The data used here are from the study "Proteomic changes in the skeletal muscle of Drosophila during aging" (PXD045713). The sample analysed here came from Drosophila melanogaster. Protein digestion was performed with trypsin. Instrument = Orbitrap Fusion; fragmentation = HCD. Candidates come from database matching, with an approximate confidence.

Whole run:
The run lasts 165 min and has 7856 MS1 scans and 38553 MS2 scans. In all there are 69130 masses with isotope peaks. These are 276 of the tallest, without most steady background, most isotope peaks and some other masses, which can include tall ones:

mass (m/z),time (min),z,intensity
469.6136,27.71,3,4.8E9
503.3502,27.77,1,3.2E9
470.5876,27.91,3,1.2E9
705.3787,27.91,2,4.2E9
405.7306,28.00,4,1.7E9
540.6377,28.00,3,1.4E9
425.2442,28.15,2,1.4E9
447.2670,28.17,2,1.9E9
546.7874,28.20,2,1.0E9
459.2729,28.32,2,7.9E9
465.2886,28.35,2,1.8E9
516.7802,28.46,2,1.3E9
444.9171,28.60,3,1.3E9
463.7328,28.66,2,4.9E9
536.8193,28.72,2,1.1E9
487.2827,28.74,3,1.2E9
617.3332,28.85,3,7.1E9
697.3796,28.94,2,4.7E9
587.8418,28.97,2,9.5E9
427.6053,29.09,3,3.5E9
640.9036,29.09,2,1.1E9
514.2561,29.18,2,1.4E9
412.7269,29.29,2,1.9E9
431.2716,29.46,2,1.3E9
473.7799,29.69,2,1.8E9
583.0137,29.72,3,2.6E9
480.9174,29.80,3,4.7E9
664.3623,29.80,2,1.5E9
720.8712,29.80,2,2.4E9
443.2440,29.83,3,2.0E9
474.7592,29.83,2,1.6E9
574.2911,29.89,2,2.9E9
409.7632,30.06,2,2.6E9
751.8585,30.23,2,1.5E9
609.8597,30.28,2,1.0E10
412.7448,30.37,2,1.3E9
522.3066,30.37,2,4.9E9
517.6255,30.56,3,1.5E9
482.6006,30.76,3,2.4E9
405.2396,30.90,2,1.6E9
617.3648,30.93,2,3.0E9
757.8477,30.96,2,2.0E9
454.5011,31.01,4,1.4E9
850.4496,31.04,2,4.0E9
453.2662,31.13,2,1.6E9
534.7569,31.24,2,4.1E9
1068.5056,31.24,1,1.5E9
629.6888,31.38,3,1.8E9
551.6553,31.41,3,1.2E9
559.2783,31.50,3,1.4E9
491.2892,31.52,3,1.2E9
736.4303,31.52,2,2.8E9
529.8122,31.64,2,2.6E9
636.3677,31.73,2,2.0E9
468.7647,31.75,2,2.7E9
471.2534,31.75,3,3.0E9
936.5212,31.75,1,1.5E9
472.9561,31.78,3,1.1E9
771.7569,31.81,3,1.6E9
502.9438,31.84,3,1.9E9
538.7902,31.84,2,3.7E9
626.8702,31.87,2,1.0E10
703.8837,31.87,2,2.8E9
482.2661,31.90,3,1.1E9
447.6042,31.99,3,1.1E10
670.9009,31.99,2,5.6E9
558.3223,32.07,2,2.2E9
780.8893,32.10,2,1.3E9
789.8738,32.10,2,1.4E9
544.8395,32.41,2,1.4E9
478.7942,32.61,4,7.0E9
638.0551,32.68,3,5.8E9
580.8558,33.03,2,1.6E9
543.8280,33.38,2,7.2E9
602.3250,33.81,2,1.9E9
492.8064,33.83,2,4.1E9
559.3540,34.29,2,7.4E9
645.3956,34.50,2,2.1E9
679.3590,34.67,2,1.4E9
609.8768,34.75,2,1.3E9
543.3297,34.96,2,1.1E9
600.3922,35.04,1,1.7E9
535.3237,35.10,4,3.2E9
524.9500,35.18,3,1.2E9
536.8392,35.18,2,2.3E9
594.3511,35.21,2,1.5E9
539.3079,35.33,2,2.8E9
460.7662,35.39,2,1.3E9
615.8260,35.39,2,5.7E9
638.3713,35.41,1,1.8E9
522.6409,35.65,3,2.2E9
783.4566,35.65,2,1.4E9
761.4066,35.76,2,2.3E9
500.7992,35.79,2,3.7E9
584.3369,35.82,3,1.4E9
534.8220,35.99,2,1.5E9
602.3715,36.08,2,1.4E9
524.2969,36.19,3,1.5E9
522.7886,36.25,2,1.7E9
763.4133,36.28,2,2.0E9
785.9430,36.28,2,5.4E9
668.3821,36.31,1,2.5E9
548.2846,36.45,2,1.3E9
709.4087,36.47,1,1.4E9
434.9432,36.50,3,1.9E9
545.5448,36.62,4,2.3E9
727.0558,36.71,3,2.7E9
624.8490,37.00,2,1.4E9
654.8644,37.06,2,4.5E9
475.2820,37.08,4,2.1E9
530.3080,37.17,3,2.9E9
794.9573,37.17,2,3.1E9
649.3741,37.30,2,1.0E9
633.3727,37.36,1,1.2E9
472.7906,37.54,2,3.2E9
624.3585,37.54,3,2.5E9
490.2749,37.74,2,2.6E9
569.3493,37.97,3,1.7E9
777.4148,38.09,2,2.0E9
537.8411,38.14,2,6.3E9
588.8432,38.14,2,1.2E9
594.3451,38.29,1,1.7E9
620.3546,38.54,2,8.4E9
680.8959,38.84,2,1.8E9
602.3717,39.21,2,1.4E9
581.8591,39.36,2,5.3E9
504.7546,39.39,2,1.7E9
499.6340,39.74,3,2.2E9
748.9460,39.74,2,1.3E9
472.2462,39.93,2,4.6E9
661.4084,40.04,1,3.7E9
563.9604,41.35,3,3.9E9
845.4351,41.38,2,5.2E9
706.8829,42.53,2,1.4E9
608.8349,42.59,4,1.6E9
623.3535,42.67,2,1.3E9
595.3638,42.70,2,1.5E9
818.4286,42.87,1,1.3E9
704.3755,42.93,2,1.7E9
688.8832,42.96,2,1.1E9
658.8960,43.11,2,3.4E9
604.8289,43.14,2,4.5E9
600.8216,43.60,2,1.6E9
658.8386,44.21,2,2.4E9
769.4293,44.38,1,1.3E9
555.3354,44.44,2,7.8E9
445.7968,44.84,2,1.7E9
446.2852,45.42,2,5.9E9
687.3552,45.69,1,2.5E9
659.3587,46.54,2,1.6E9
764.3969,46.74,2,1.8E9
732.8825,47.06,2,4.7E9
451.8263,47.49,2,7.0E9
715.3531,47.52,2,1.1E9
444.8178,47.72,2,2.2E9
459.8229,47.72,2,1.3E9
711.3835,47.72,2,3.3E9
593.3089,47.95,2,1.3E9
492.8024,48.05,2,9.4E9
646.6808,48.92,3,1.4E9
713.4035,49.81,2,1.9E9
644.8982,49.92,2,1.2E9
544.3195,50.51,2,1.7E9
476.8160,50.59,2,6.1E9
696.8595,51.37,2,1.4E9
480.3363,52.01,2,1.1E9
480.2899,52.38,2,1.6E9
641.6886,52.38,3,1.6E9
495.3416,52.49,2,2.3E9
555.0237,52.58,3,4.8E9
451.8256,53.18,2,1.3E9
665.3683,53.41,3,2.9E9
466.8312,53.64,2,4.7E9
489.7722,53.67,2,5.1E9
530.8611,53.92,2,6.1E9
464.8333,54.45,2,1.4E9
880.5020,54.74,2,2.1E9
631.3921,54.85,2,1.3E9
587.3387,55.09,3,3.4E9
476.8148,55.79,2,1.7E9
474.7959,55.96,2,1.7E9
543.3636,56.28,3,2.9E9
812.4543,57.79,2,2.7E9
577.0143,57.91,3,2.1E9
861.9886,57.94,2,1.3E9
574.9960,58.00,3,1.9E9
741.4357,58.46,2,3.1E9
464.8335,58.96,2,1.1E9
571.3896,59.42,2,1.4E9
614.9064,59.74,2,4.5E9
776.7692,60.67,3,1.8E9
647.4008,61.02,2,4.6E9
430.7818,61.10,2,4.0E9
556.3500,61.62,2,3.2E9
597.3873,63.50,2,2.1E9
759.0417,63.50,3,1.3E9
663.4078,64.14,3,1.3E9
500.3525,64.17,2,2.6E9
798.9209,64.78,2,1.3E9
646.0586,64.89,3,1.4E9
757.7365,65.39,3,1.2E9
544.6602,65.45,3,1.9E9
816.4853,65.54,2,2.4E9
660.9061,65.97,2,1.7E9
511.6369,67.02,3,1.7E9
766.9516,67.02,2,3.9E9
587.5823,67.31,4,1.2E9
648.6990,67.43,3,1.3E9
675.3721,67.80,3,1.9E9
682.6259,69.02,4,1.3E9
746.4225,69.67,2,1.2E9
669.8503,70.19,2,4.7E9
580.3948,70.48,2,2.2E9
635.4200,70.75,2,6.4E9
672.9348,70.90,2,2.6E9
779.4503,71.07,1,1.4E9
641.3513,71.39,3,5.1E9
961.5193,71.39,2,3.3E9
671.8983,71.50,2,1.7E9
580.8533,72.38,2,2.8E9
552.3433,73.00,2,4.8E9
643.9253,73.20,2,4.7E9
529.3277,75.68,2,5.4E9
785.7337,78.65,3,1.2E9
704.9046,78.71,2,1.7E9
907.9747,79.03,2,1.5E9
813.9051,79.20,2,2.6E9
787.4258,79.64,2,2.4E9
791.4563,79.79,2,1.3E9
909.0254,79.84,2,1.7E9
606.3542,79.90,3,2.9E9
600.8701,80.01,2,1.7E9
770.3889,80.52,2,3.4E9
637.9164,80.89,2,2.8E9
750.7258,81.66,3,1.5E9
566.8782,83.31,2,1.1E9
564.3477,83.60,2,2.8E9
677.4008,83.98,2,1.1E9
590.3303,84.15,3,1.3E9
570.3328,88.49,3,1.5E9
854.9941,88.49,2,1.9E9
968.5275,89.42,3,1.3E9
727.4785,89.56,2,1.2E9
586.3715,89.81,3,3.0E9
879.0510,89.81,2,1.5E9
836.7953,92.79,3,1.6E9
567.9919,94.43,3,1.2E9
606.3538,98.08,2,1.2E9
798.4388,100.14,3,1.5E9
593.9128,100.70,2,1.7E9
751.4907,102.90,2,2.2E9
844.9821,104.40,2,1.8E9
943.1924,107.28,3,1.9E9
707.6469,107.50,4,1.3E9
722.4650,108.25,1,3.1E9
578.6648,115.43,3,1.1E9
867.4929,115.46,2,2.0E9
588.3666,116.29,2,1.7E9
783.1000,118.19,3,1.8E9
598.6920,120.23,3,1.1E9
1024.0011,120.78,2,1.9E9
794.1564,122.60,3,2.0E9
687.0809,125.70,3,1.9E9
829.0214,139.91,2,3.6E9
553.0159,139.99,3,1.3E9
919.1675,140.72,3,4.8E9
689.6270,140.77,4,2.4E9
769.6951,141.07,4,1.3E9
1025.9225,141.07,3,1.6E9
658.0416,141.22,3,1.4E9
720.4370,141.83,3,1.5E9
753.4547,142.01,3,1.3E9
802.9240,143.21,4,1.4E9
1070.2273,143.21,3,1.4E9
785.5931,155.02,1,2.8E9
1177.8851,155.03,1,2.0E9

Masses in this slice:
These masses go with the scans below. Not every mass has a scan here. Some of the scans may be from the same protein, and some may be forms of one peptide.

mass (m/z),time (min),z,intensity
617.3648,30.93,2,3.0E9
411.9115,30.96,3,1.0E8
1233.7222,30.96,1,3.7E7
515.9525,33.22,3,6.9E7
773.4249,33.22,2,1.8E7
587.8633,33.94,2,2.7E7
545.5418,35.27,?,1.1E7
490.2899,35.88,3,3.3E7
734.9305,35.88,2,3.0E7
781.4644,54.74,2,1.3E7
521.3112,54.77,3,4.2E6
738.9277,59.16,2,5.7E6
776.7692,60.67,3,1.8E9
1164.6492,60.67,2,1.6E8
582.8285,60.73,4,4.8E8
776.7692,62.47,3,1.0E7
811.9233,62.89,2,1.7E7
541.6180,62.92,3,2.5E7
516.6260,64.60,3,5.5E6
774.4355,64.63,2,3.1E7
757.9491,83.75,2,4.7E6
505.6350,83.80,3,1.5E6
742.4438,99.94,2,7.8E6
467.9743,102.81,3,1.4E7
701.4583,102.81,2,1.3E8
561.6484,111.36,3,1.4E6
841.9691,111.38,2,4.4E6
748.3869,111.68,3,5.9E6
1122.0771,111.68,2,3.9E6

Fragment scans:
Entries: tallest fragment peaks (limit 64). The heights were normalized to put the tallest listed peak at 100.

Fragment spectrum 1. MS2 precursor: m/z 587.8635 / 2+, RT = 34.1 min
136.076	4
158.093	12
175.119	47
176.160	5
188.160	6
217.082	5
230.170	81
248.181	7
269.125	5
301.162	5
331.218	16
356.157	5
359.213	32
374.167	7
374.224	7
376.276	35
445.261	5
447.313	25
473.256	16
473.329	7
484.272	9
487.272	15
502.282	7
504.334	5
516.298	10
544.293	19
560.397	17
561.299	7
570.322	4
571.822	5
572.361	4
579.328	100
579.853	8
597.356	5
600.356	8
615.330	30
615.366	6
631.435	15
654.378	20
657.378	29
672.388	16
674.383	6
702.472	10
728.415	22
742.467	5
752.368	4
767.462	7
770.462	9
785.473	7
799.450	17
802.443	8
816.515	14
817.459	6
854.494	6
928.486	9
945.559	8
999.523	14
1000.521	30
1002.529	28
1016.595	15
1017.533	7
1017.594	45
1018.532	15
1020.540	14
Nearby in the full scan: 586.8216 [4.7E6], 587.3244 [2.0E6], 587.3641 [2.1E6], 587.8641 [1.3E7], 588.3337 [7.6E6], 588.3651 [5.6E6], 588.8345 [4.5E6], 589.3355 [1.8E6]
Best hit: (tmt)-ENAALAK(tmt)
Certainty: high, 99%
From: AaRS-interacting multifunctional protein 1 (AIMP1, A1Z7K8)
Fragment assignments: cleaved tag at 230.170; a1 at 331.218; b1 at 359.213; y1 at 376.276; a2 at 445.261; y2 at 447.313; b2 at 473.256; a3 at 516.298; b3 at 544.293; y3 at 560.397; b4 at 615.330; y4 at 631.435; y5 at 702.472; b5 at 728.415; b6 at 799.450; y6 at 816.515

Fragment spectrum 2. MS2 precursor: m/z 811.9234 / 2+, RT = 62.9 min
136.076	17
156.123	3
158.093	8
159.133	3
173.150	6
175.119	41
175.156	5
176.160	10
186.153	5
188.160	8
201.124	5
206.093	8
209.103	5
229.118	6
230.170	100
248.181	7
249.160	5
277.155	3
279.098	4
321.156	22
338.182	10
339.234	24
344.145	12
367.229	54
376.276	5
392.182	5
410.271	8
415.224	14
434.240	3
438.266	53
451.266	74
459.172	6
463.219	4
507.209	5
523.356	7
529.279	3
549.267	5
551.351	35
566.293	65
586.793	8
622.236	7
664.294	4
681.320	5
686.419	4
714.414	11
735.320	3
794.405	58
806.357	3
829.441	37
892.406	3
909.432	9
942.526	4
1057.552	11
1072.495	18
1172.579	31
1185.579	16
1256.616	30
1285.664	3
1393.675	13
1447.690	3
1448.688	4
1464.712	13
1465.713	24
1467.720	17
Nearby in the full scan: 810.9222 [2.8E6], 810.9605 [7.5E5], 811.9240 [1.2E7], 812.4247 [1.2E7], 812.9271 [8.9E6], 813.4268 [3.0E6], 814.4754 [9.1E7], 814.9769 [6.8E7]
Best hit: (tmt)-HAIYDLDDIYR
Certainty: high, 99%
From: Probable cytochrome P450 28a5 (Cyp28a5, Q9V419)
Fragment assignments: Imm-Y at 136.076; y1-NH3 at 158.093; y1 at 175.119; internal DL-CO at 201.124; internal DL at 229.118; cleaved tag at 230.170; internal IY-CO at 249.160; internal IY at 277.155; internal YD at 279.098; y2-NH3 at 321.156; y2 at 338.182; a1 at 339.234; internal DLD at 344.145; b1 at 367.229; internal IYD at 392.182; a2 at 410.271; b5 2+ at 415.224; y3-NH3 at 434.240; b2 at 438.266; y3 at 451.266; internal DLDD at 459.172; internal AIYD at 463.219; internal YDLD at 507.209; a3 at 523.356; b7 2+ at 529.279; y4-NH3 at 549.267; b3 at 551.351; y4 at 566.293; b8 2+ at 586.793; y5-NH3 at 664.294; y5 at 681.320; a4 at 686.419; b4 at 714.414; y6 at 794.405; b5 at 829.441; y7-NH3 at 892.406; y7 at 909.432; b6 at 942.526; b7 at 1057.552; y8 at 1072.495; b8 at 1172.579; y9 at 1185.579; y10 at 1256.616; b9 at 1285.664

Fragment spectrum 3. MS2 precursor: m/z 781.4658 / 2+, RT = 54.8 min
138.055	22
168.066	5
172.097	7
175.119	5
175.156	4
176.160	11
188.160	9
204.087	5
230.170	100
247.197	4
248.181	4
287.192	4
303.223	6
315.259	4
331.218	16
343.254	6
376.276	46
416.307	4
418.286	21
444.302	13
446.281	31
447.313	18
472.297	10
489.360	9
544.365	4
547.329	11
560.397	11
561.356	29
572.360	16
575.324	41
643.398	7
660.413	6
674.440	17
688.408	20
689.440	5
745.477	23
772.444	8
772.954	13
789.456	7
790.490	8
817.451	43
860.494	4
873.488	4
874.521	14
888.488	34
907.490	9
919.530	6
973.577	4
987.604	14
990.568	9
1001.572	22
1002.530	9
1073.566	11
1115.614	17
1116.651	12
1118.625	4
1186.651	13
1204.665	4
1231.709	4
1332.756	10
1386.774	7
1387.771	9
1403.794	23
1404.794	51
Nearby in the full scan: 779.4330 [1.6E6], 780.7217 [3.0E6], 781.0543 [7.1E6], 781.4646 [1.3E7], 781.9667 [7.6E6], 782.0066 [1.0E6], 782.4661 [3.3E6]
Best hit: (tmt)-TLQAETEALK(tmt)
Certainty: high, 99%
From: GH07226p (Dmel\CG3907, Q6IDE2)
Fragment assignments: cleaved tag at 230.170; a1 at 303.223; b1 at 331.218; y1 at 376.276; a2 at 416.307; b2 at 444.302; y2 at 489.360; a3 at 544.365; y3 at 560.397; b3 at 572.360; b4 at 643.398; y4 at 689.440; b5 at 772.444; p-NH3 2+ at 772.954; y5 at 790.490; b6 at 873.488; y6 at 919.530; y7 at 990.568; b7 at 1002.530; b8 at 1073.566; y8 at 1118.625; b9 at 1186.651; y9 at 1231.709

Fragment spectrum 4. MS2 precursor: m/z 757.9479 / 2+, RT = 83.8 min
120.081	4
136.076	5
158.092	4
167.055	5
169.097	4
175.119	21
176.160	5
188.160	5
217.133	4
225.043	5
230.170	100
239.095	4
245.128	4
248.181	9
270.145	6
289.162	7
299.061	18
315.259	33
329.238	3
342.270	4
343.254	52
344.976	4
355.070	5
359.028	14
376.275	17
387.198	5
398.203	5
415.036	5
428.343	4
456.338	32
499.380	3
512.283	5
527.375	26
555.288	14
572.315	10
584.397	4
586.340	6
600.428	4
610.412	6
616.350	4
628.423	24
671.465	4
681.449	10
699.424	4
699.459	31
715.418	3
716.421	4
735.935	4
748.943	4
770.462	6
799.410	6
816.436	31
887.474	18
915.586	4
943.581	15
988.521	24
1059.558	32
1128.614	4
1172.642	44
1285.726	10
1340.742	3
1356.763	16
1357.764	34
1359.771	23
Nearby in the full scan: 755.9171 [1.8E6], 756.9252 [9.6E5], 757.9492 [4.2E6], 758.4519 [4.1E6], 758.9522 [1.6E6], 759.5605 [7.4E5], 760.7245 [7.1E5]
Best hit: (tmt)-ILATAPFPATGAR
Certainty: high, 99%
From: Uncharacterized protein (Dmel\CG13031, Q9VV94)
Fragment assignments: Imm-F at 120.081; y1-NH3 at 158.092; internal AP at 169.097; y1 at 175.119; internal PF-CO at 217.133; cleaved tag at 230.170; internal PF at 245.128; internal TAP at 270.145; a1 at 315.259; b1 at 343.254; y4-NH3 at 387.198; internal PATGA at 398.203; a2 at 428.343; b2 at 456.338; a3 at 499.380; b3 at 527.375; y6-NH3 at 555.288; y6 at 572.315; a4 at 600.428; b4-H2O at 610.412; b4 at 628.423; a5 at 671.465; b5-H2O at 681.449; b5 at 699.459; p-H2O 2+ at 748.943; y8-NH3 at 799.410; y8 at 816.436; y9 at 887.474; a7 at 915.586; b7 at 943.581; y10 at 988.521; y11 at 1059.558; y12 at 1172.642

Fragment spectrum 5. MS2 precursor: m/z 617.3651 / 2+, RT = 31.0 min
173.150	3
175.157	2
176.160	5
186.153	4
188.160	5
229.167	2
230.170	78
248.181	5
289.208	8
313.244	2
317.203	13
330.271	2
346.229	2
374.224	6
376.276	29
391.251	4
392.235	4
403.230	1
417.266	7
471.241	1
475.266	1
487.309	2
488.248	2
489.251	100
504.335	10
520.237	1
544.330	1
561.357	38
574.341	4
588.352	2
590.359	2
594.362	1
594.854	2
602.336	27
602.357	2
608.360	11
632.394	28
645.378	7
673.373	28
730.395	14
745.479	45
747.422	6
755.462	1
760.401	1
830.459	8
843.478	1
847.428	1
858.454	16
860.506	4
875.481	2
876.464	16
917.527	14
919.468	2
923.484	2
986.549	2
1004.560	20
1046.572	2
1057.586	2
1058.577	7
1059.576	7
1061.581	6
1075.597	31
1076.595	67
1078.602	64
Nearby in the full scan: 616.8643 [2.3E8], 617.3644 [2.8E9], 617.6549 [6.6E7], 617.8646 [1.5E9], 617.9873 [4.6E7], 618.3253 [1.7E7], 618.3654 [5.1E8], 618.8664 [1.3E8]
Best hit: (tmt)-SGDLAGQK(tmt)
Certainty: high, 99%
From: dihydrolipoyllysine-residue acetyltransferase (Dlat, Q9VM14)
Fragment assignments: cleaved tag at 230.170; a1 at 289.208; b1 at 317.203; a2 at 346.229; b2 at 374.224; y1 at 376.276; b3-H2O at 471.241; y2-NH3 at 487.309; b3 at 489.251; y2 at 504.335; y3-NH3 at 544.330; y3 at 561.357; a4 at 574.341; b4 at 602.336; p-H2O 2+ at 608.360; y4 at 632.394; a5 at 645.378; b5 at 673.373; b6 at 730.395; y5 at 745.479; a7 at 830.459; y6-NH3 at 843.478; b7 at 858.454; y6 at 860.506; y7 at 917.527

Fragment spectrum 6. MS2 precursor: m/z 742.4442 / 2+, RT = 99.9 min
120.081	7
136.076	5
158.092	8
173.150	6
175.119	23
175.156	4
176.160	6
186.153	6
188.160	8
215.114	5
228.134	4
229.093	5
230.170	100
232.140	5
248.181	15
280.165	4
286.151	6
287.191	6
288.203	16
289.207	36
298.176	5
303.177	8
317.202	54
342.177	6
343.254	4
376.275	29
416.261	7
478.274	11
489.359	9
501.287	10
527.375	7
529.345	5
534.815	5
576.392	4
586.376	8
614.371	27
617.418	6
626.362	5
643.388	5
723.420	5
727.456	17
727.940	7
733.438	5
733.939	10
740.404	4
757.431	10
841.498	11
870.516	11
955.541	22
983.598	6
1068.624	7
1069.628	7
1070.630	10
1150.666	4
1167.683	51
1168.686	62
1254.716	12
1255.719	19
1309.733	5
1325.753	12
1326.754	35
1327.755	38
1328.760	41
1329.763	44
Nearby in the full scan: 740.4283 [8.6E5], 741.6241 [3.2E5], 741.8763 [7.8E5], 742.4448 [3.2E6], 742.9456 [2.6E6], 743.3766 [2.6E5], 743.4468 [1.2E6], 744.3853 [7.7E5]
Best hit: (tmt)-SPSLLNNLLAGR
Certainty: high, 99%
From: Protein still life, isoform SIF type 1 (sif, P91621)
Fragment assignments: y1-NH3 at 158.092; y1 at 175.119; y2-NH3 at 215.114; cleaved tag at 230.170; y2 at 232.140; internal PSL-H2O at 280.165; y3-NH3 at 286.151; a1 at 289.207; internal PSL at 298.176; y3 at 303.177; b1 at 317.202; internal LNN at 342.177; y4 at 416.261; b3 at 501.287; y5 at 529.345; a4 at 586.376; b4 at 614.371; y6-NH3 at 626.362; y6 at 643.388; b5 at 727.456; p-H2O 2+ at 733.438; y7-NH3 at 740.404; y7 at 757.431; b6 at 841.498; y8 at 870.516; b7 at 955.541; y9 at 983.598; b8 at 1068.624; b8 iso1 at 1069.628; y10 at 1070.630; y11-NH3 at 1150.666; y11 at 1167.683; y11 iso1 at 1168.686

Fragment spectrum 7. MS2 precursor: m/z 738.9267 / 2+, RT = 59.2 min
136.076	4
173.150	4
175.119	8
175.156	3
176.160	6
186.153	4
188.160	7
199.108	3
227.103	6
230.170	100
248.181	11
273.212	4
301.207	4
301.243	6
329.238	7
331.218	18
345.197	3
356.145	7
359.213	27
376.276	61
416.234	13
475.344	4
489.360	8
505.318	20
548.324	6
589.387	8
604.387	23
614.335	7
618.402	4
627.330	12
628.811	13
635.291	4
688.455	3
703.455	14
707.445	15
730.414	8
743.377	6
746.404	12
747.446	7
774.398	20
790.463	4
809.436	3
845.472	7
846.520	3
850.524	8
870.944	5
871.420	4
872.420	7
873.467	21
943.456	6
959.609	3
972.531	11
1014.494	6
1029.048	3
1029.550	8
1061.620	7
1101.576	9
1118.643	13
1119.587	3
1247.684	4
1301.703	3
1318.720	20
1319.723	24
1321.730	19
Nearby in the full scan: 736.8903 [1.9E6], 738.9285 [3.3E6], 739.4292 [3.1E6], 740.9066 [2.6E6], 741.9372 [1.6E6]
Best hit: (tmt)-EGPNFVVEK(tmt)
Certainty: high, 99%
From: Probable cytochrome P450 28a5 (Cyp28a5, Q9V419)
Fragment assignments: cleaved tag at 230.170; a1 at 331.218; b1 at 359.213; y1 at 376.276; b2 at 416.234; y2 at 505.318; y3 at 604.387; b4 at 627.330; y4 at 703.455; p-NH3 2+ at 730.414; a5 at 746.404; b5 at 774.398; a6 at 845.472; y5 at 850.524; b6 at 873.467; b7 at 972.531; y7 at 1061.620; b8 at 1101.576; y8 at 1118.643

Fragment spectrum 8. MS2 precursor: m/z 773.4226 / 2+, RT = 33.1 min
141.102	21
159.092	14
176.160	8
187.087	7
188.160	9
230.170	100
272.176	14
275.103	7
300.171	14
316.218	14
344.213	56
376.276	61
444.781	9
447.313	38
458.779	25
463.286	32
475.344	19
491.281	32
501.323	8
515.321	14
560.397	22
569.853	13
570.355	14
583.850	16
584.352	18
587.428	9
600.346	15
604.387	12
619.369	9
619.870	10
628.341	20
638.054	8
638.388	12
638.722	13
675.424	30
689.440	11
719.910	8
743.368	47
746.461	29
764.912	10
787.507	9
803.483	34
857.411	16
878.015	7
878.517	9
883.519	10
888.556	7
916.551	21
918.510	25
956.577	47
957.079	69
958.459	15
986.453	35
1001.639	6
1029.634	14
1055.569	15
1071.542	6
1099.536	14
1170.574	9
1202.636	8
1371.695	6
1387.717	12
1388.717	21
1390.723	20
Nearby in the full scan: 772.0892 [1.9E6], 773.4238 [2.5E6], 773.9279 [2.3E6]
Best hit: (tmt)-NFHDNEIAK(tmt)
Certainty: high, 99%
From: Probable cytochrome P450 28a5 (Cyp28a5, Q9V419)
Fragment assignments: cleaved tag at 230.170; a1 at 316.218; b1 at 344.213; y1 at 376.276; y2 at 447.313; a2 at 463.286; b2 at 491.281; y3 at 560.397; a3 at 600.346; b3 at 628.341; y4 at 689.440; b4 at 743.368; p-NH3 2+ at 764.912; y5 at 803.483; b5 at 857.411; y6 at 918.510; a6 at 958.459; b6 at 986.453; y7 at 1055.569; a7 at 1071.542; b7 at 1099.536; b8 at 1170.574; y8 at 1202.636

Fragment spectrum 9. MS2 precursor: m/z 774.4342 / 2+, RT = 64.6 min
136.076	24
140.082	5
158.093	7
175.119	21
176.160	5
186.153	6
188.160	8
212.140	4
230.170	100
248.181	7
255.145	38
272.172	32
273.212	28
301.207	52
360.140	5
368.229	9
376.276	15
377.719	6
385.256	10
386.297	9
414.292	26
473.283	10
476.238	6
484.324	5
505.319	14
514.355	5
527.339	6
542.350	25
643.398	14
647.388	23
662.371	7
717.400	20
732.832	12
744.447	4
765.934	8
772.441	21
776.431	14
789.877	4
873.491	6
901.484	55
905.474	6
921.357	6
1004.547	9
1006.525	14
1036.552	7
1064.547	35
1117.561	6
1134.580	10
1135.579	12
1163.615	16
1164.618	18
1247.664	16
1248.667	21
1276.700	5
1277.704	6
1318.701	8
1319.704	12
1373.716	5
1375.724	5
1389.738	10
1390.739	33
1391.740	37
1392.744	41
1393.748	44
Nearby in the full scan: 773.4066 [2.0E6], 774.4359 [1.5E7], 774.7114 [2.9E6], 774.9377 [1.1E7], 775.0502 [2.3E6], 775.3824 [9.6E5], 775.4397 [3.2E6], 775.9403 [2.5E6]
Best hit: (tmt)-ALQTEEYVLPR
Certainty: high, 99%
From: Glutamine-dependent NAD(+) synthetase (Nadsyn, Q9VYA0)
Fragment assignments: Imm-Y at 136.076; y1-NH3 at 158.093; y1 at 175.119; cleaved tag at 230.170; y2-NH3 at 255.145; y2 at 272.172; a1 at 273.212; b1 at 301.207; internal TEE at 360.140; y3-NH3 at 368.229; y3 at 385.256; a2 at 386.297; b2 at 414.292; y4 at 484.324; a3 at 514.355; b3 at 542.350; b4 at 643.398; y5 at 647.388; a5 at 744.447; b5 at 772.441; y6 at 776.431; a6 at 873.491; b6 at 901.484; y7 at 905.474; y8 at 1006.525; a7 at 1036.552; b7 at 1064.547; y9-NH3 at 1117.561; y9 at 1134.580; y9 iso1 at 1135.579; b8 at 1163.615; b8 iso1 at 1164.618; y10 at 1247.664; y10 iso1 at 1248.667; b9 at 1276.700; b9 iso1 at 1277.704

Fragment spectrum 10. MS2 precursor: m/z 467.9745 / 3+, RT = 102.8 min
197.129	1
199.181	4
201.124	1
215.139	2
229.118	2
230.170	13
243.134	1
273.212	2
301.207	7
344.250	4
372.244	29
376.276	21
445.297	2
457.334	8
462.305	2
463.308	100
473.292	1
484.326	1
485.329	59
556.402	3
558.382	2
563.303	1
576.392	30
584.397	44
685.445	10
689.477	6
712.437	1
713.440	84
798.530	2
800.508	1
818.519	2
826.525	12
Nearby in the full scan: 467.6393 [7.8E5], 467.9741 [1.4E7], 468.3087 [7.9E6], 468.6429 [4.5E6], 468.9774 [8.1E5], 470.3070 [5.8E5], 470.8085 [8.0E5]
Best hit: (tmt)-AAIVELISK(tmt)
Certainty: high, 99%
From: Probable cytochrome P450 28a5 (Cyp28a5, Q9V419)
Fragment assignments: internal IS at 201.124; internal EL-CO at 215.139; internal VE at 229.118; cleaved tag at 230.170; internal EL at 243.134; a1 at 273.212; b1 at 301.207; a2 at 344.250; b2 at 372.244; y1 at 376.276; y2-H2O at 445.297; a3 at 457.334; y2 at 463.308; b3 at 485.329; a4 at 556.402; y3-H2O at 558.382; y3 at 576.392; b4 at 584.397; a5 at 685.445; y4 at 689.477; b5 at 713.440; a6 at 798.530; y5-H2O at 800.508; y5 at 818.519; b6 at 826.525

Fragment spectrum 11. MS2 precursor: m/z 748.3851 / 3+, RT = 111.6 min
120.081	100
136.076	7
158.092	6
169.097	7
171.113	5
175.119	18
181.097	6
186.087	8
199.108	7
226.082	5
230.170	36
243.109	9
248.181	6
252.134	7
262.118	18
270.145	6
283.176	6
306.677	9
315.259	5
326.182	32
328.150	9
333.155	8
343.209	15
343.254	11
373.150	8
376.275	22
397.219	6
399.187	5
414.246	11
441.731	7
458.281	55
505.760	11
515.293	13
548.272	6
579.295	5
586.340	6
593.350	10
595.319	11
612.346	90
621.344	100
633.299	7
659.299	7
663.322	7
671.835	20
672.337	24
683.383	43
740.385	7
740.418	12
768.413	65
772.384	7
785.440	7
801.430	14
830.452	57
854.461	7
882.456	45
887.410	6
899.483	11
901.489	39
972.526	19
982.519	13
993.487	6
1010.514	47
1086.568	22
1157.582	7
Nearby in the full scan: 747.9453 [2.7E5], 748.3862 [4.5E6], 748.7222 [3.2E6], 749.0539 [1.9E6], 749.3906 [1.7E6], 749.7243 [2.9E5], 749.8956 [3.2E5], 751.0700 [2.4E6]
Best hit: (tmt)-LDYFNQFNAAFAPTAPAR
Certainty: high, 99%
From: Uncharacterized protein (Dmel\CG13031, Q9VV94)
Fragment assignments: Imm-F at 120.081; Imm-Y at 136.076; y1-NH3 at 158.092; internal AP at 169.097; internal PT-CO at 171.113; y1 at 175.119; internal PT-H2O at 181.097; internal NA at 186.087; internal PT at 199.108; cleaved tag at 230.170; internal NQ at 243.109; internal APT-H2O at 252.134; internal FN at 262.118; internal APT at 270.145; y6 2+ at 306.677; a1 at 315.259; y3-NH3 at 326.182; internal FNA at 333.155; y3 at 343.209; b1 at 343.254; y4-NH3 at 397.219; y4 at 414.246; b2 at 458.281; y5 at 515.293; a3 at 593.350; y6-NH3 at 595.319; y6 at 612.346; b3 at 621.344; y7 at 683.383; a4 at 740.418; b4 at 768.413; y8 at 830.452; a5 at 854.461; b5 at 882.456; y9 at 901.489; y10 at 972.526; a6 at 982.519; b6-NH3 at 993.487; b6 at 1010.514; y11 at 1086.568; b7 at 1157.582

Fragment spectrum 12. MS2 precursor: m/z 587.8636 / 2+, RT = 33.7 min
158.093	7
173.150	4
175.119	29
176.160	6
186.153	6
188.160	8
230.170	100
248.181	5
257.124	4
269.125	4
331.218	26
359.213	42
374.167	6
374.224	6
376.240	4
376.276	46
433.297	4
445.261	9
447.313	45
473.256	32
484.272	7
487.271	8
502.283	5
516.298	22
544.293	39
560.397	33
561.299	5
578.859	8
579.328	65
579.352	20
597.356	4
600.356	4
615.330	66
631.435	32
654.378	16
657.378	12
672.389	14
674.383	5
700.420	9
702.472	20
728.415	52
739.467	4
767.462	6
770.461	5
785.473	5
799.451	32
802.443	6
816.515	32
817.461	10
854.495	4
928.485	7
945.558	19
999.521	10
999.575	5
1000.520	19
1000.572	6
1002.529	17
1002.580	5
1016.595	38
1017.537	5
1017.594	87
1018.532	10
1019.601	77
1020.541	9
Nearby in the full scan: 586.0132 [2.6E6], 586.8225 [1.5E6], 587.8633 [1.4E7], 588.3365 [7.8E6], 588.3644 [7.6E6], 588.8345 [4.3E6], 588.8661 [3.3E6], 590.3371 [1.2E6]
Same precursor as scan 1 and at about the same time. Recurring here: scan 1's b5, b6, y1, y2, y3, y4, y5 and y6.
Best hit: (tmt)-ENAALAK(tmt)
Certainty: high, 99%
From: AaRS-interacting multifunctional protein 1 (AIMP1, A1Z7K8)
Fragment assignments: cleaved tag at 230.170; internal NAA at 257.124; a1 at 331.218; b1 at 359.213; y1 at 376.276; a2 at 445.261; y2 at 447.313; b2 at 473.256; a3 at 516.298; b3 at 544.293; y3 at 560.397; p-H2O 2+ at 578.859; p-NH3 2+ at 579.352; b4 at 615.330; y4 at 631.435; a5 at 700.420; y5 at 702.472; b5 at 728.415; b6 at 799.451; y6 at 816.515

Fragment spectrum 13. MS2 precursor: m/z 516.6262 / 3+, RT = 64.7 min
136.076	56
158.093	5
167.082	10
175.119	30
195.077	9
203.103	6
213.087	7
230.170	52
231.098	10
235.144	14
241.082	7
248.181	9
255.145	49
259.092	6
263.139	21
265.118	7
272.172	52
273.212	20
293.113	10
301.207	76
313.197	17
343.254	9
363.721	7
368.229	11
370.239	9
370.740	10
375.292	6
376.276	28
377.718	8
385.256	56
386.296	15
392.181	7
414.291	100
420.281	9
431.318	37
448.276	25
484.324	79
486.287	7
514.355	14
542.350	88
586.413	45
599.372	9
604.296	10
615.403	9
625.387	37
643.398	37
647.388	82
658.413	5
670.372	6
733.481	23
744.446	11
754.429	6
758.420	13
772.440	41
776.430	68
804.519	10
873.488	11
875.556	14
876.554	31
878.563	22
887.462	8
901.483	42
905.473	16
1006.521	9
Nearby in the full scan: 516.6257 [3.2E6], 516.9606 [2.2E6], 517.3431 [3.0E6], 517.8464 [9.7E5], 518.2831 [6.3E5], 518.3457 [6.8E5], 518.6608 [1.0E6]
The same neutral mass as scan 9, in a different charge state and at about the same time. Recurring here: that scan's y1, y2, y3, y4, y5, y6, y7 and y8.
Best hit: (tmt)-ALQTEEYVLPR
Certainty: high, 99%
From: Glutamine-dependent NAD(+) synthetase (Nadsyn, Q9VYA0)
Fragment assignments: Imm-Y at 136.076; y1-NH3 at 158.093; y1 at 175.119; internal TE-CO at 203.103; internal TE-H2O at 213.087; cleaved tag at 230.170; internal TE at 231.098; internal YV-CO at 235.144; internal EE-H2O at 241.082; y2-NH3 at 255.145; internal EE at 259.092; internal YV at 263.139; internal EY-CO at 265.118; y2 at 272.172; a1 at 273.212; internal EY at 293.113; b1 at 301.207; y3-NH3 at 368.229; y3 at 385.256; a2 at 386.296; internal EYV at 392.181; b2 at 414.291; y4 at 484.324; a3 at 514.355; b3 at 542.350; a4 at 615.403; b4-H2O at 625.387; b4 at 643.398; y5 at 647.388; a5 at 744.446; b5-H2O at 754.429; y6-H2O at 758.420; b5 at 772.440; y6 at 776.430; a6 at 873.488; y7-H2O at 887.462; b6 at 901.483; y7 at 905.473; y8 at 1006.521

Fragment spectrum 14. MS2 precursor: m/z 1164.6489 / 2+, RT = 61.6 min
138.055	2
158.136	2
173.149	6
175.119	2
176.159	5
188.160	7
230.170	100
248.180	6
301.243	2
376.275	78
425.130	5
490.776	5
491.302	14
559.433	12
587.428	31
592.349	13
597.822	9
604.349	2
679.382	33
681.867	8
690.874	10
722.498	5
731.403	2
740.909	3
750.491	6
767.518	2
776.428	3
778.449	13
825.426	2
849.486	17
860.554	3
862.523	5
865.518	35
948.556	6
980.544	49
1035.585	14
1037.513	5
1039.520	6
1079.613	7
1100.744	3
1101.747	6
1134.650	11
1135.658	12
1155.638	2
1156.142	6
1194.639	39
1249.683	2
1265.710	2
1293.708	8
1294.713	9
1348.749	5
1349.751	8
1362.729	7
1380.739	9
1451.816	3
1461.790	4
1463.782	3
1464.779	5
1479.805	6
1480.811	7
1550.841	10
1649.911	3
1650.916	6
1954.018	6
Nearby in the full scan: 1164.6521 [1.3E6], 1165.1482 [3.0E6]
Best hit: (tmt)-K(tmt)YDDVDVSVAVSTDK(tmt)
Certainty: high, 99%
From: dihydrolipoyllysine-residue acetyltransferase (Dlat, Q9VM14)
Fragment assignments: cleaved tag at 230.170; y1 at 376.275; y2 at 491.302; a1 at 559.433; b1 at 587.428; y3 at 592.349; y4 at 679.382; b8-H2O 2+ at 681.867; b8 2+ at 690.874; a2 at 722.498; b9-H2O 2+ at 731.403; b2 at 750.491; y5 at 778.449; y6 at 849.486; b3 at 865.518; y7 at 948.556; b4 at 980.544; y8 at 1035.585; b5 at 1079.613; y9 at 1134.650; y9 iso1 at 1135.658; p-H2O 2+ at 1155.638; p-NH3 2+ at 1156.142; b6 at 1194.639; y10 at 1249.683; a7 at 1265.710; b7 at 1293.708; b7 iso1 at 1294.713; y11 at 1348.749; y11 iso1 at 1349.751; b8-H2O at 1362.729; b8 at 1380.739; a9 at 1451.816; b9-H2O at 1461.790; y12 at 1463.782; y12 iso1 at 1464.779; b9 at 1479.805; b9 iso1 at 1480.811; b10 at 1550.841; b11 at 1649.911

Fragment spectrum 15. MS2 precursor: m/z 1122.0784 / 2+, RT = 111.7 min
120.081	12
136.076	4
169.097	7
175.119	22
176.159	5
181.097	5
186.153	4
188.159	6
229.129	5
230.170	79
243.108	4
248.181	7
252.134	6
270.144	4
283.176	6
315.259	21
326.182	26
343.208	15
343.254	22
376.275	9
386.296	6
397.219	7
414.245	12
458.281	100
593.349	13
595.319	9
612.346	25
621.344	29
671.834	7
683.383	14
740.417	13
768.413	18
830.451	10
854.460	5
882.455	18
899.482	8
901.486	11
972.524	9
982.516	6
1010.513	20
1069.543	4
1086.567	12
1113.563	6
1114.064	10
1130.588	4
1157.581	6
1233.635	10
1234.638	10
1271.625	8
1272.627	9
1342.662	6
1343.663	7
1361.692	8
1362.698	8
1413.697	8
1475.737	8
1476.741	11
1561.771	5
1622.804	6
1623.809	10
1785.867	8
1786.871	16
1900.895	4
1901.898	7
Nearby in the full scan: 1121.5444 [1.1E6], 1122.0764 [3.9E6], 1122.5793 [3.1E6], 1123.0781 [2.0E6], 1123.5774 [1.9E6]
Same neutral mass as scan 11, in a different charge state and at about the same time. Shared peaks include scan 11's y3, y4, y6, y7, y8, y9, y10 and y11.
Best hit: (tmt)-LDYFNQFNAAFAPTAPAR
Certainty: high, 99%
From: Uncharacterized protein (Dmel\CG13031, Q9VV94)
Fragment assignments: Imm-F at 120.081; Imm-Y at 136.076; internal AP at 169.097; y1 at 175.119; y2-NH3 at 229.129; cleaved tag at 230.170; internal NQ at 243.108; internal APT-H2O at 252.134; internal APT at 270.144; a1 at 315.259; y3-NH3 at 326.182; y3 at 343.208; b1 at 343.254; y4-NH3 at 397.219; y4 at 414.245; b2 at 458.281; a3 at 593.349; y6-NH3 at 595.319; y6 at 612.346; b3 at 621.344; y7 at 683.383; a4 at 740.417; b4 at 768.413; y8 at 830.451; a5 at 854.460; b5 at 882.455; y9 at 901.486; y10 at 972.524; a6 at 982.516; b6 at 1010.513; y11-NH3 at 1069.543; y11 at 1086.567; p-NH3 2+ at 1113.563; p-NH3 2+ iso1 at 1114.064; b7 at 1157.581; y12 at 1233.635; y12 iso1 at 1234.638; b8 at 1271.625; b8 iso1 at 1272.627; b9 at 1342.662; b9 iso1 at 1343.663; y13 at 1361.692; y13 iso1 at 1362.698; b10 at 1413.697; y14 at 1475.737; y14 iso1 at 1476.741; y15 at 1622.804; y15 iso1 at 1623.809; y16 at 1785.867; y16 iso1 at 1786.871; y17 at 1900.895; y17 iso1 at 1901.898

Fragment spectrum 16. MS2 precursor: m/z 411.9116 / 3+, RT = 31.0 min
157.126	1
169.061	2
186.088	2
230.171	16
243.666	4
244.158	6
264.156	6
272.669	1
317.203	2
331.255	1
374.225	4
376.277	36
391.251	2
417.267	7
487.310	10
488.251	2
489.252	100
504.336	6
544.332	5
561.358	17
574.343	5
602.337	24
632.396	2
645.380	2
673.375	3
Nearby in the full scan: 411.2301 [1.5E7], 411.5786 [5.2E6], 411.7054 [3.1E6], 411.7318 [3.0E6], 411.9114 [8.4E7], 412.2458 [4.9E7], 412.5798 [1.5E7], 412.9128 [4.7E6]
The same neutral mass as scan 5, in a different charge state and at about the same time. Shared peaks include that scan's b2, b3, b4, b5, y1, y2, y3 and y4.
Best hit: (tmt)-SGDLAGQK(tmt)
Certainty: high, 99%
From: dihydrolipoyllysine-residue acetyltransferase (Dlat, Q9VM14)
Fragment assignments: internal GQ at 186.088; cleaved tag at 230.171; y2-NH3 2+ at 244.158; y3-NH3 2+ at 272.669; b1 at 317.203; b2 at 374.225; y1 at 376.277; y2-NH3 at 487.310; b3 at 489.252; y2 at 504.336; y3-NH3 at 544.332; y3 at 561.358; a4 at 574.343; b4 at 602.337; y4 at 632.396; a5 at 645.380; b5 at 673.375

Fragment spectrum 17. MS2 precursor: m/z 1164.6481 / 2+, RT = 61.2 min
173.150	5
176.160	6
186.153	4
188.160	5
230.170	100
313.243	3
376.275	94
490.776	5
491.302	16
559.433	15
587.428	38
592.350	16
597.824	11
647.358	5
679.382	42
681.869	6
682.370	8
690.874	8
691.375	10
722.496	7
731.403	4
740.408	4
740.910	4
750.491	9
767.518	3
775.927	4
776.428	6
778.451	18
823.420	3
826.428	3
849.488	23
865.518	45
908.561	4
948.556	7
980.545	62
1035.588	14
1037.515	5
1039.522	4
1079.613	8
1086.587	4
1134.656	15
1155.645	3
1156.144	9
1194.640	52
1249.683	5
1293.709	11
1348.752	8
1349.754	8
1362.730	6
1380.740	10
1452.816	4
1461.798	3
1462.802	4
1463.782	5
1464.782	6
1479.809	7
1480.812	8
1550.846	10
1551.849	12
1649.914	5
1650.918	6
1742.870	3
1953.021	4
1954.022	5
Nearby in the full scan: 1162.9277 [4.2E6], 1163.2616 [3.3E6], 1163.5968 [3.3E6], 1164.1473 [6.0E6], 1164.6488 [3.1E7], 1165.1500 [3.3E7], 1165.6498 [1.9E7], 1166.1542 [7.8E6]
The same precursor as scan 14 and at about the same time. Shared peaks include that scan's y5, y6, y7, y8, y9, y10, y11 and y12.
Best hit: (tmt)-K(tmt)YDDVDVSVAVSTDK(tmt)
Certainty: high, 99%
From: dihydrolipoyllysine-residue acetyltransferase (Dlat, Q9VM14)
Fragment assignments: cleaved tag at 230.170; y1 at 376.275; y2 at 491.302; a1 at 559.433; b1 at 587.428; y3 at 592.350; b7 2+ at 647.358; y4 at 679.382; b8-H2O 2+ at 681.869; b8-H2O 2+ iso1 at 682.370; b8 2+ at 690.874; b8 2+ iso1 at 691.375; a2 at 722.496; b9-H2O 2+ at 731.403; b9 2+ at 740.408; b9 2+ iso1 at 740.910; b2 at 750.491; b10 2+ at 775.927; b10 2+ iso1 at 776.428; y5 at 778.451; y6 at 849.488; b3 at 865.518; y7 at 948.556; b4 at 980.545; y8 at 1035.588; b5 at 1079.613; y9 at 1134.656; p-H2O 2+ at 1155.645; p-NH3 2+ at 1156.144; b6 at 1194.640; y10 at 1249.683; b7 at 1293.709; y11 at 1348.752; y11 iso1 at 1349.754; b8-H2O at 1362.730; b8 at 1380.740; b9-H2O at 1461.798; b9-H2O iso1 at 1462.802; y12 at 1463.782; y12 iso1 at 1464.782; b9 at 1479.809; b9 iso1 at 1480.812; b10 at 1550.846; b10 iso1 at 1551.849; b11 at 1649.914; b11 iso1 at 1650.918; b14 at 1953.021; b14 iso1 at 1954.022

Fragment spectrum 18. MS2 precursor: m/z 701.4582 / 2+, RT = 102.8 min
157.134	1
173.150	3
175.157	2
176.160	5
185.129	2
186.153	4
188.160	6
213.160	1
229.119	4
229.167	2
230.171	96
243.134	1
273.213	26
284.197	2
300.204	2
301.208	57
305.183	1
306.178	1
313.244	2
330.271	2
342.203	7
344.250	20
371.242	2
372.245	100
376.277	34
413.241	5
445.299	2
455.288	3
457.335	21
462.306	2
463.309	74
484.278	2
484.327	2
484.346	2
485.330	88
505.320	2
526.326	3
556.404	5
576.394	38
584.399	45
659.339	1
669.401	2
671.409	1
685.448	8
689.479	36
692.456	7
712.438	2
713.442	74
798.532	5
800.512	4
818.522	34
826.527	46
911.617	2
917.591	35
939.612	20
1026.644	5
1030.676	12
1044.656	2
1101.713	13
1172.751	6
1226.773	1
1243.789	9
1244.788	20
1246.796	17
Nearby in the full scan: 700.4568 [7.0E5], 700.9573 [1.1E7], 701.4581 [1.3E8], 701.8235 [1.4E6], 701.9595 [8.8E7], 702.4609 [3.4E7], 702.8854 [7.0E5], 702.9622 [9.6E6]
Same neutral mass as scan 10, at another charge and at about the same time. The peaks in common include that scan's b4, b5, b6, y1, y2, y3, y4 and y5.
Best hit: (tmt)-AAIVELISK(tmt)
Certainty: high, 99%
From: Probable cytochrome P450 28a5 (Cyp28a5, Q9V419)
Fragment assignments: internal AI-CO at 157.134; internal AI at 185.129; internal IV at 213.160; internal VE at 229.119; cleaved tag at 230.171; internal EL at 243.134; a1 at 273.213; internal AIV at 284.197; b1 at 301.208; internal IVE at 342.203; a2 at 344.250; b2 at 372.245; y1 at 376.277; internal AIVE at 413.241; y2-H2O at 445.299; internal IVEL at 455.288; a3 at 457.335; y2 at 463.309; b3 at 485.330; a4 at 556.404; y3 at 576.394; b4 at 584.399; a5 at 685.448; y4 at 689.479; p-H2O 2+ at 692.456; b5 at 713.442; a6 at 798.532; y5-H2O at 800.512; y5 at 818.522; b6 at 826.527; a7 at 911.617; y6 at 917.591; b7 at 939.612; b8 at 1026.644; y7 at 1030.676; y8 at 1101.713

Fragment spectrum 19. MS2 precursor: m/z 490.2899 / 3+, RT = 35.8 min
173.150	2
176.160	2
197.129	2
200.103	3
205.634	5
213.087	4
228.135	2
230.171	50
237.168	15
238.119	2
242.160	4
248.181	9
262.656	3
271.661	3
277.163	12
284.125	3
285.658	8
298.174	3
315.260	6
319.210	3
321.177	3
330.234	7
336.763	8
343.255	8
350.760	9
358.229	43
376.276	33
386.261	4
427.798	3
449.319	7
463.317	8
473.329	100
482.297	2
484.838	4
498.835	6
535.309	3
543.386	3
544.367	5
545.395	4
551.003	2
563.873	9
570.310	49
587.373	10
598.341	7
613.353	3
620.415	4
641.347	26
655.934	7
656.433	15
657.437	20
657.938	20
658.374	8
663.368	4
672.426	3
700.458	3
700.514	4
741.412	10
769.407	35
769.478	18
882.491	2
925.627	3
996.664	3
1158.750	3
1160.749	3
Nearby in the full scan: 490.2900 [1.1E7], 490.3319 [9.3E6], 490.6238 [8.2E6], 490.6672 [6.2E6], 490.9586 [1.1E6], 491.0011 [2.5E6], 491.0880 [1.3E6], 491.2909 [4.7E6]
Best hit: (tmt)-QPDAQLNPK(tmt)
Certainty: high, 99%
From: AaRS-interacting multifunctional protein 1 (AIMP1, A1Z7K8)
Fragment assignments: internal AQ at 200.103; internal PD at 213.087; internal LN at 228.135; cleaved tag at 230.171; y2 2+ at 237.168; internal PDA at 284.125; a1 at 330.234; b1 at 358.229; y1 at 376.276; y2 at 473.329; b3 at 570.310; y3 at 587.373; a4 at 613.353; b4 at 641.347; y4 at 700.458; a5 at 741.412; b5 at 769.407; b6 at 882.491

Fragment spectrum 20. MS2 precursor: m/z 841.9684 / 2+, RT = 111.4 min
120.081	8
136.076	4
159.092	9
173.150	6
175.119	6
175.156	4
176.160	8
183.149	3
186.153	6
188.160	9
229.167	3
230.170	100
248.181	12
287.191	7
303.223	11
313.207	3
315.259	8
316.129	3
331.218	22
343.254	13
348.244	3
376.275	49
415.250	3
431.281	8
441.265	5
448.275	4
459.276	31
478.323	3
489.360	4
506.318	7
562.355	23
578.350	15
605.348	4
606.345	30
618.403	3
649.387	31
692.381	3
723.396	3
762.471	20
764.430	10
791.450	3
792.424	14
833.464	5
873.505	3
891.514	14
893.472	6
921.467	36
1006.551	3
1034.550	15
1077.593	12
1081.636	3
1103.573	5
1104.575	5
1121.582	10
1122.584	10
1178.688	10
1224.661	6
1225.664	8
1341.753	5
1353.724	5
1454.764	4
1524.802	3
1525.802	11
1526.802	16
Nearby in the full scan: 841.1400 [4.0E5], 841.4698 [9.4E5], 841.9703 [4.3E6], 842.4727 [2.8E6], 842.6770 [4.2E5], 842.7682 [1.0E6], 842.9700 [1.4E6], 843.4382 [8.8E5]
Best hit: (tmt)-TQFWELSWK(tmt)
Certainty: high, 99%
From: N-acetylgalactosaminyltransferase 6 (Pgant6, Q6WV16)
Fragment assignments: Imm-F at 120.081; Imm-W at 159.092; cleaved tag at 230.170; a1 at 303.223; internal WE at 316.129; b1 at 331.218; y1 at 376.275; a2 at 431.281; b2-H2O at 441.265; b2 at 459.276; y2 at 562.355; a3 at 578.350; b3 at 606.345; y3 at 649.387; y4 at 762.471; a4 at 764.430; b4 at 792.424; p-NH3 2+ at 833.464; y5-H2O at 873.505; y5 at 891.514; a5 at 893.472; b5 at 921.467; a6 at 1006.551; b6 at 1034.550; y6 at 1077.593; b7-H2O at 1103.573; b7-H2O iso1 at 1104.575; b7 at 1121.582; b7 iso1 at 1122.584; y7 at 1224.661; y7 iso1 at 1225.664
Apparently also in the isolation window: (tmt)-LFDSVAGSDEEVDWQELK(tmt), charge 3, m/z 842.43; its peaks: y2 at 489.360; b3 at 605.348; y3 at 618.403; b4 at 692.381; b5 at 791.450

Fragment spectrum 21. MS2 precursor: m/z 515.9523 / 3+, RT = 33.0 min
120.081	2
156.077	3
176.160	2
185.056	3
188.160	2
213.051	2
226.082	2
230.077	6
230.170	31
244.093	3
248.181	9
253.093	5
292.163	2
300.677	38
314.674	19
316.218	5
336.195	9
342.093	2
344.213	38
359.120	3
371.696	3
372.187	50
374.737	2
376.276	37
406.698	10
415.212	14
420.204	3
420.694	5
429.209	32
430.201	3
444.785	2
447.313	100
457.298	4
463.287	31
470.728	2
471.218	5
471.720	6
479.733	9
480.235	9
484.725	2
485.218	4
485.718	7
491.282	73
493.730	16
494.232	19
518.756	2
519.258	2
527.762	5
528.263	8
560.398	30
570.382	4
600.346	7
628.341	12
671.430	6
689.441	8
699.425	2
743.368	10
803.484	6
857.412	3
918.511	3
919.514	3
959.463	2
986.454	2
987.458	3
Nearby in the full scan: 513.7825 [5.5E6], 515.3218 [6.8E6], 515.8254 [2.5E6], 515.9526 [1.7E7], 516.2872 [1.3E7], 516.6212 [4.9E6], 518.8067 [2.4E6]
The same neutral mass as scan 8, in a different charge state and at about the same time. The peaks in common include scan 8's b5, b6, y1, y2, y3, y4, y5 and y6.
Best hit: (tmt)-NFHDNEIAK(tmt)
Certainty: high, 99%
From: Probable cytochrome P450 28a5 (Cyp28a5, Q9V419)
Fragment assignments: Imm-F at 120.081; internal NE-H2O at 226.082; internal DN at 230.077; cleaved tag at 230.170; internal NE at 244.093; internal HD at 253.093; b3 2+ at 314.674; a1 at 316.218; b1 at 344.213; internal DNE at 359.120; b4 2+ at 372.187; y1 at 376.276; b5-H2O 2+ at 420.204; b5-NH3 2+ at 420.694; b5 2+ at 429.209; y2 at 447.313; a2 at 463.287; b6-H2O 2+ at 484.725; b6-NH3 2+ at 485.218; b2 at 491.282; b6 2+ at 493.730; b6 2+ iso1 at 494.232; y3 at 560.398; a3 at 600.346; b3 at 628.341; y4-H2O at 671.430; y4 at 689.441; b4 at 743.368; y5 at 803.484; b5 at 857.412; y6 at 918.511; y6 iso1 at 919.514; b6 at 986.454

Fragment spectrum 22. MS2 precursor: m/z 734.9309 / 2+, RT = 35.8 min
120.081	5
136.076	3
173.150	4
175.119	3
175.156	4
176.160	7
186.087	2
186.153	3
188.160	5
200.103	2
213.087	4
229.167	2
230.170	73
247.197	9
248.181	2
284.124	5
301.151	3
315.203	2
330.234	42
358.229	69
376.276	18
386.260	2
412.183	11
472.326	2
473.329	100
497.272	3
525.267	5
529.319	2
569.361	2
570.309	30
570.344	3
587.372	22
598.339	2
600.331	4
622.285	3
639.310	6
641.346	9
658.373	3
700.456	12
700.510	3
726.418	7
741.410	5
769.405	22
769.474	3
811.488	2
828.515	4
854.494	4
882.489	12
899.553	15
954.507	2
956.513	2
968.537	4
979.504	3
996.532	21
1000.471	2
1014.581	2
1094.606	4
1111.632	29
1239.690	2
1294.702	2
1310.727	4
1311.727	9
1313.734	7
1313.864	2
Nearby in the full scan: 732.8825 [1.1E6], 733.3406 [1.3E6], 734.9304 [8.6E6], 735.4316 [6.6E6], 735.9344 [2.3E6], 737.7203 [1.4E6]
Same neutral mass as scan 19, in a different charge state and at about the same time. The peaks in common include that scan's b3, b4, b5, b6, y1, y2, y3 and y4.
Best hit: (tmt)-QPDAQLNPK(tmt)
Certainty: high, 99%
From: AaRS-interacting multifunctional protein 1 (AIMP1, A1Z7K8)
Fragment assignments: internal AQ at 200.103; internal PD at 213.087; cleaved tag at 230.170; internal PDA at 284.124; a1 at 330.234; b1 at 358.229; y1 at 376.276; internal PDAQ at 412.183; y2 at 473.329; internal PDAQL at 525.267; y3-H2O at 569.361; b3 at 570.309; y3-NH3 at 570.344; y3 at 587.372; internal PDAQLN at 639.310; b4 at 641.346; y4 at 700.456; p-NH3 2+ at 726.418; a5 at 741.410; b5 at 769.405; y5-NH3 at 811.488; y5 at 828.515; a6 at 854.494; b6 at 882.489; y6 at 899.553; a7 at 968.537; b7-NH3 at 979.504; b7 at 996.532; y7 at 1014.581; y8-NH3 at 1094.606; y8 at 1111.632

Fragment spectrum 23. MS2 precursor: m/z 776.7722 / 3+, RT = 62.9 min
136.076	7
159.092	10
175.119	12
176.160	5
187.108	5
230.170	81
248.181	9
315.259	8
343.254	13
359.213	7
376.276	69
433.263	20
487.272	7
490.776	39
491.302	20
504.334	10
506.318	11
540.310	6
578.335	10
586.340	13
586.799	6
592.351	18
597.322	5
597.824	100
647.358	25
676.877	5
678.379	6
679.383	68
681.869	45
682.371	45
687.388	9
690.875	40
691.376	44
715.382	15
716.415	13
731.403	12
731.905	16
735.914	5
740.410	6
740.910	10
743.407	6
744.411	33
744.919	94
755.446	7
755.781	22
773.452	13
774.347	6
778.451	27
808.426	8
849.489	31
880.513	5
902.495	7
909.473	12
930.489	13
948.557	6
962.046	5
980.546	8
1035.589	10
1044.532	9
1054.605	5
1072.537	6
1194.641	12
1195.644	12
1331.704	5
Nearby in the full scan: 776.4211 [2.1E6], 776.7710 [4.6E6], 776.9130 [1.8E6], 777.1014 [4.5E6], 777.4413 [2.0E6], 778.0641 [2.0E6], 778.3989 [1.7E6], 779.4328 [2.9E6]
The same neutral mass as scan 14, in a different charge state. Shared peaks include scan 14's y1, y2, y3, y4, y5, y6, y7 and y8.
Best hit: (tmt)-K(tmt)YDDVDVSVAVSTDK(tmt)
Certainty: high, 99%
From: dihydrolipoyllysine-residue acetyltransferase (Dlat, Q9VM14)
Fragment assignments: Imm-Y at 136.076; internal VS at 187.108; cleaved tag at 230.170; y1 at 376.276; b3 2+ at 433.263; b4 2+ at 490.776; y2 at 491.302; b5 2+ at 540.310; y3 at 592.351; b6 2+ at 597.824; b7 2+ at 647.358; y4 at 679.383; b8-H2O 2+ at 681.869; b8-H2O 2+ iso1 at 682.371; b8 2+ at 690.875; b8 2+ iso1 at 691.376; b9-H2O 2+ at 731.403; b9-H2O 2+ iso1 at 731.905; b9 2+ at 740.410; b9 2+ iso1 at 740.910; y5 at 778.451; y6 at 849.489; y7 at 948.557; b4 at 980.546; y8 at 1035.589; b6 at 1194.641; b6 iso1 at 1195.644

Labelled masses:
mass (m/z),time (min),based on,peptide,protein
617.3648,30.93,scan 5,(tmt)-SGDLAGQK(tmt),Dlat
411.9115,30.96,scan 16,(tmt)-SGDLAGQK(tmt),Dlat
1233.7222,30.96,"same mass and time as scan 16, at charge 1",(tmt)-SGDLAGQK(tmt),Dlat
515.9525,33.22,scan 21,(tmt)-NFHDNEIAK(tmt),Cyp28a5
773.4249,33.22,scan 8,(tmt)-NFHDNEIAK(tmt),Cyp28a5
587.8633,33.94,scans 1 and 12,(tmt)-ENAALAK(tmt),AIMP1
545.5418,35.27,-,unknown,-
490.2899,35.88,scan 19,(tmt)-QPDAQLNPK(tmt),AIMP1
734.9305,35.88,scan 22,(tmt)-QPDAQLNPK(tmt),AIMP1
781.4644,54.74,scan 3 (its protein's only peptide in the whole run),(tmt)-TLQAETEALK(tmt),GH07226p (Q6IDE2) (rests on one peptide)
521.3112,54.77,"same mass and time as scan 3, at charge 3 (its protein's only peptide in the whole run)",(tmt)-TLQAETEALK(tmt),GH07226p (Q6IDE2) (rests on one peptide)
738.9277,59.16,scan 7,(tmt)-EGPNFVVEK(tmt),Cyp28a5
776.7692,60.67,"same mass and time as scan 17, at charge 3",(tmt)-K(tmt)YDDVDVSVAVSTDK(tmt),Dlat
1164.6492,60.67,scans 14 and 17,(tmt)-K(tmt)YDDVDVSVAVSTDK(tmt),Dlat
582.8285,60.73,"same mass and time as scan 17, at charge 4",(tmt)-K(tmt)YDDVDVSVAVSTDK(tmt),Dlat
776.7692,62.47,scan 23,(tmt)-K(tmt)YDDVDVSVAVSTDK(tmt),Dlat
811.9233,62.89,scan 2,(tmt)-HAIYDLDDIYR,Cyp28a5
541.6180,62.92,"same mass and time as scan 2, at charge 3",(tmt)-HAIYDLDDIYR,Cyp28a5
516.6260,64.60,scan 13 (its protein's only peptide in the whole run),(tmt)-ALQTEEYVLPR,Nadsyn (rests on one peptide)
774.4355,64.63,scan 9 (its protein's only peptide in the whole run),(tmt)-ALQTEEYVLPR,Nadsyn (rests on one peptide)
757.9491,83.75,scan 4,(tmt)-ILATAPFPATGAR,Uncharacterized protein (Q9VV94)
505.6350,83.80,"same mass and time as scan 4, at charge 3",(tmt)-ILATAPFPATGAR,Uncharacterized protein (Q9VV94)
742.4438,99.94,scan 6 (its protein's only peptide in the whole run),(tmt)-SPSLLNNLLAGR,sif (rests on one peptide)
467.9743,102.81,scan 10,(tmt)-AAIVELISK(tmt),Cyp28a5
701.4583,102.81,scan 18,(tmt)-AAIVELISK(tmt),Cyp28a5
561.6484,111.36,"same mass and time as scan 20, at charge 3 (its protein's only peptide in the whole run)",(tmt)-TQFWELSWK(tmt),Pgant6 (rests on one peptide)
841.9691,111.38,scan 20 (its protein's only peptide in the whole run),(tmt)-TQFWELSWK(tmt),Pgant6 (rests on one peptide)
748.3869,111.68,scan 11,(tmt)-LDYFNQFNAAFAPTAPAR,Uncharacterized protein (Q9VV94)
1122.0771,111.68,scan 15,(tmt)-LDYFNQFNAAFAPTAPAR,Uncharacterized protein (Q9VV94)

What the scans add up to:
- Scans 1, 12, 19 and 22: 2 peptides of AaRS-interacting multifunctional protein 1 (AIMP1, A1Z7K8). These scans cover residues 72-78 and 270-278 of its 323 residues.
- Scans 2, 7, 8, 10, 18 and 21: 4 peptides of Probable cytochrome P450 28a5 (Cyp28a5, Q9V419). These scans cover residues 53-63, 100-108, 388-396 and 462-470 of its 505 residues.
- Scans 4, 11 and 15: 2 peptides of Uncharacterized protein (Dmel\CG13031, Q9VV94). These scans cover residues 74-104 of its 122 residues.
- Scans 5, 14, 16, 17 and 23: 2 peptides of dihydrolipoyllysine-residue acetyltransferase (Dlat, Q9VM14). These scans cover residues 255-262 and 369-383 of its 512 residues.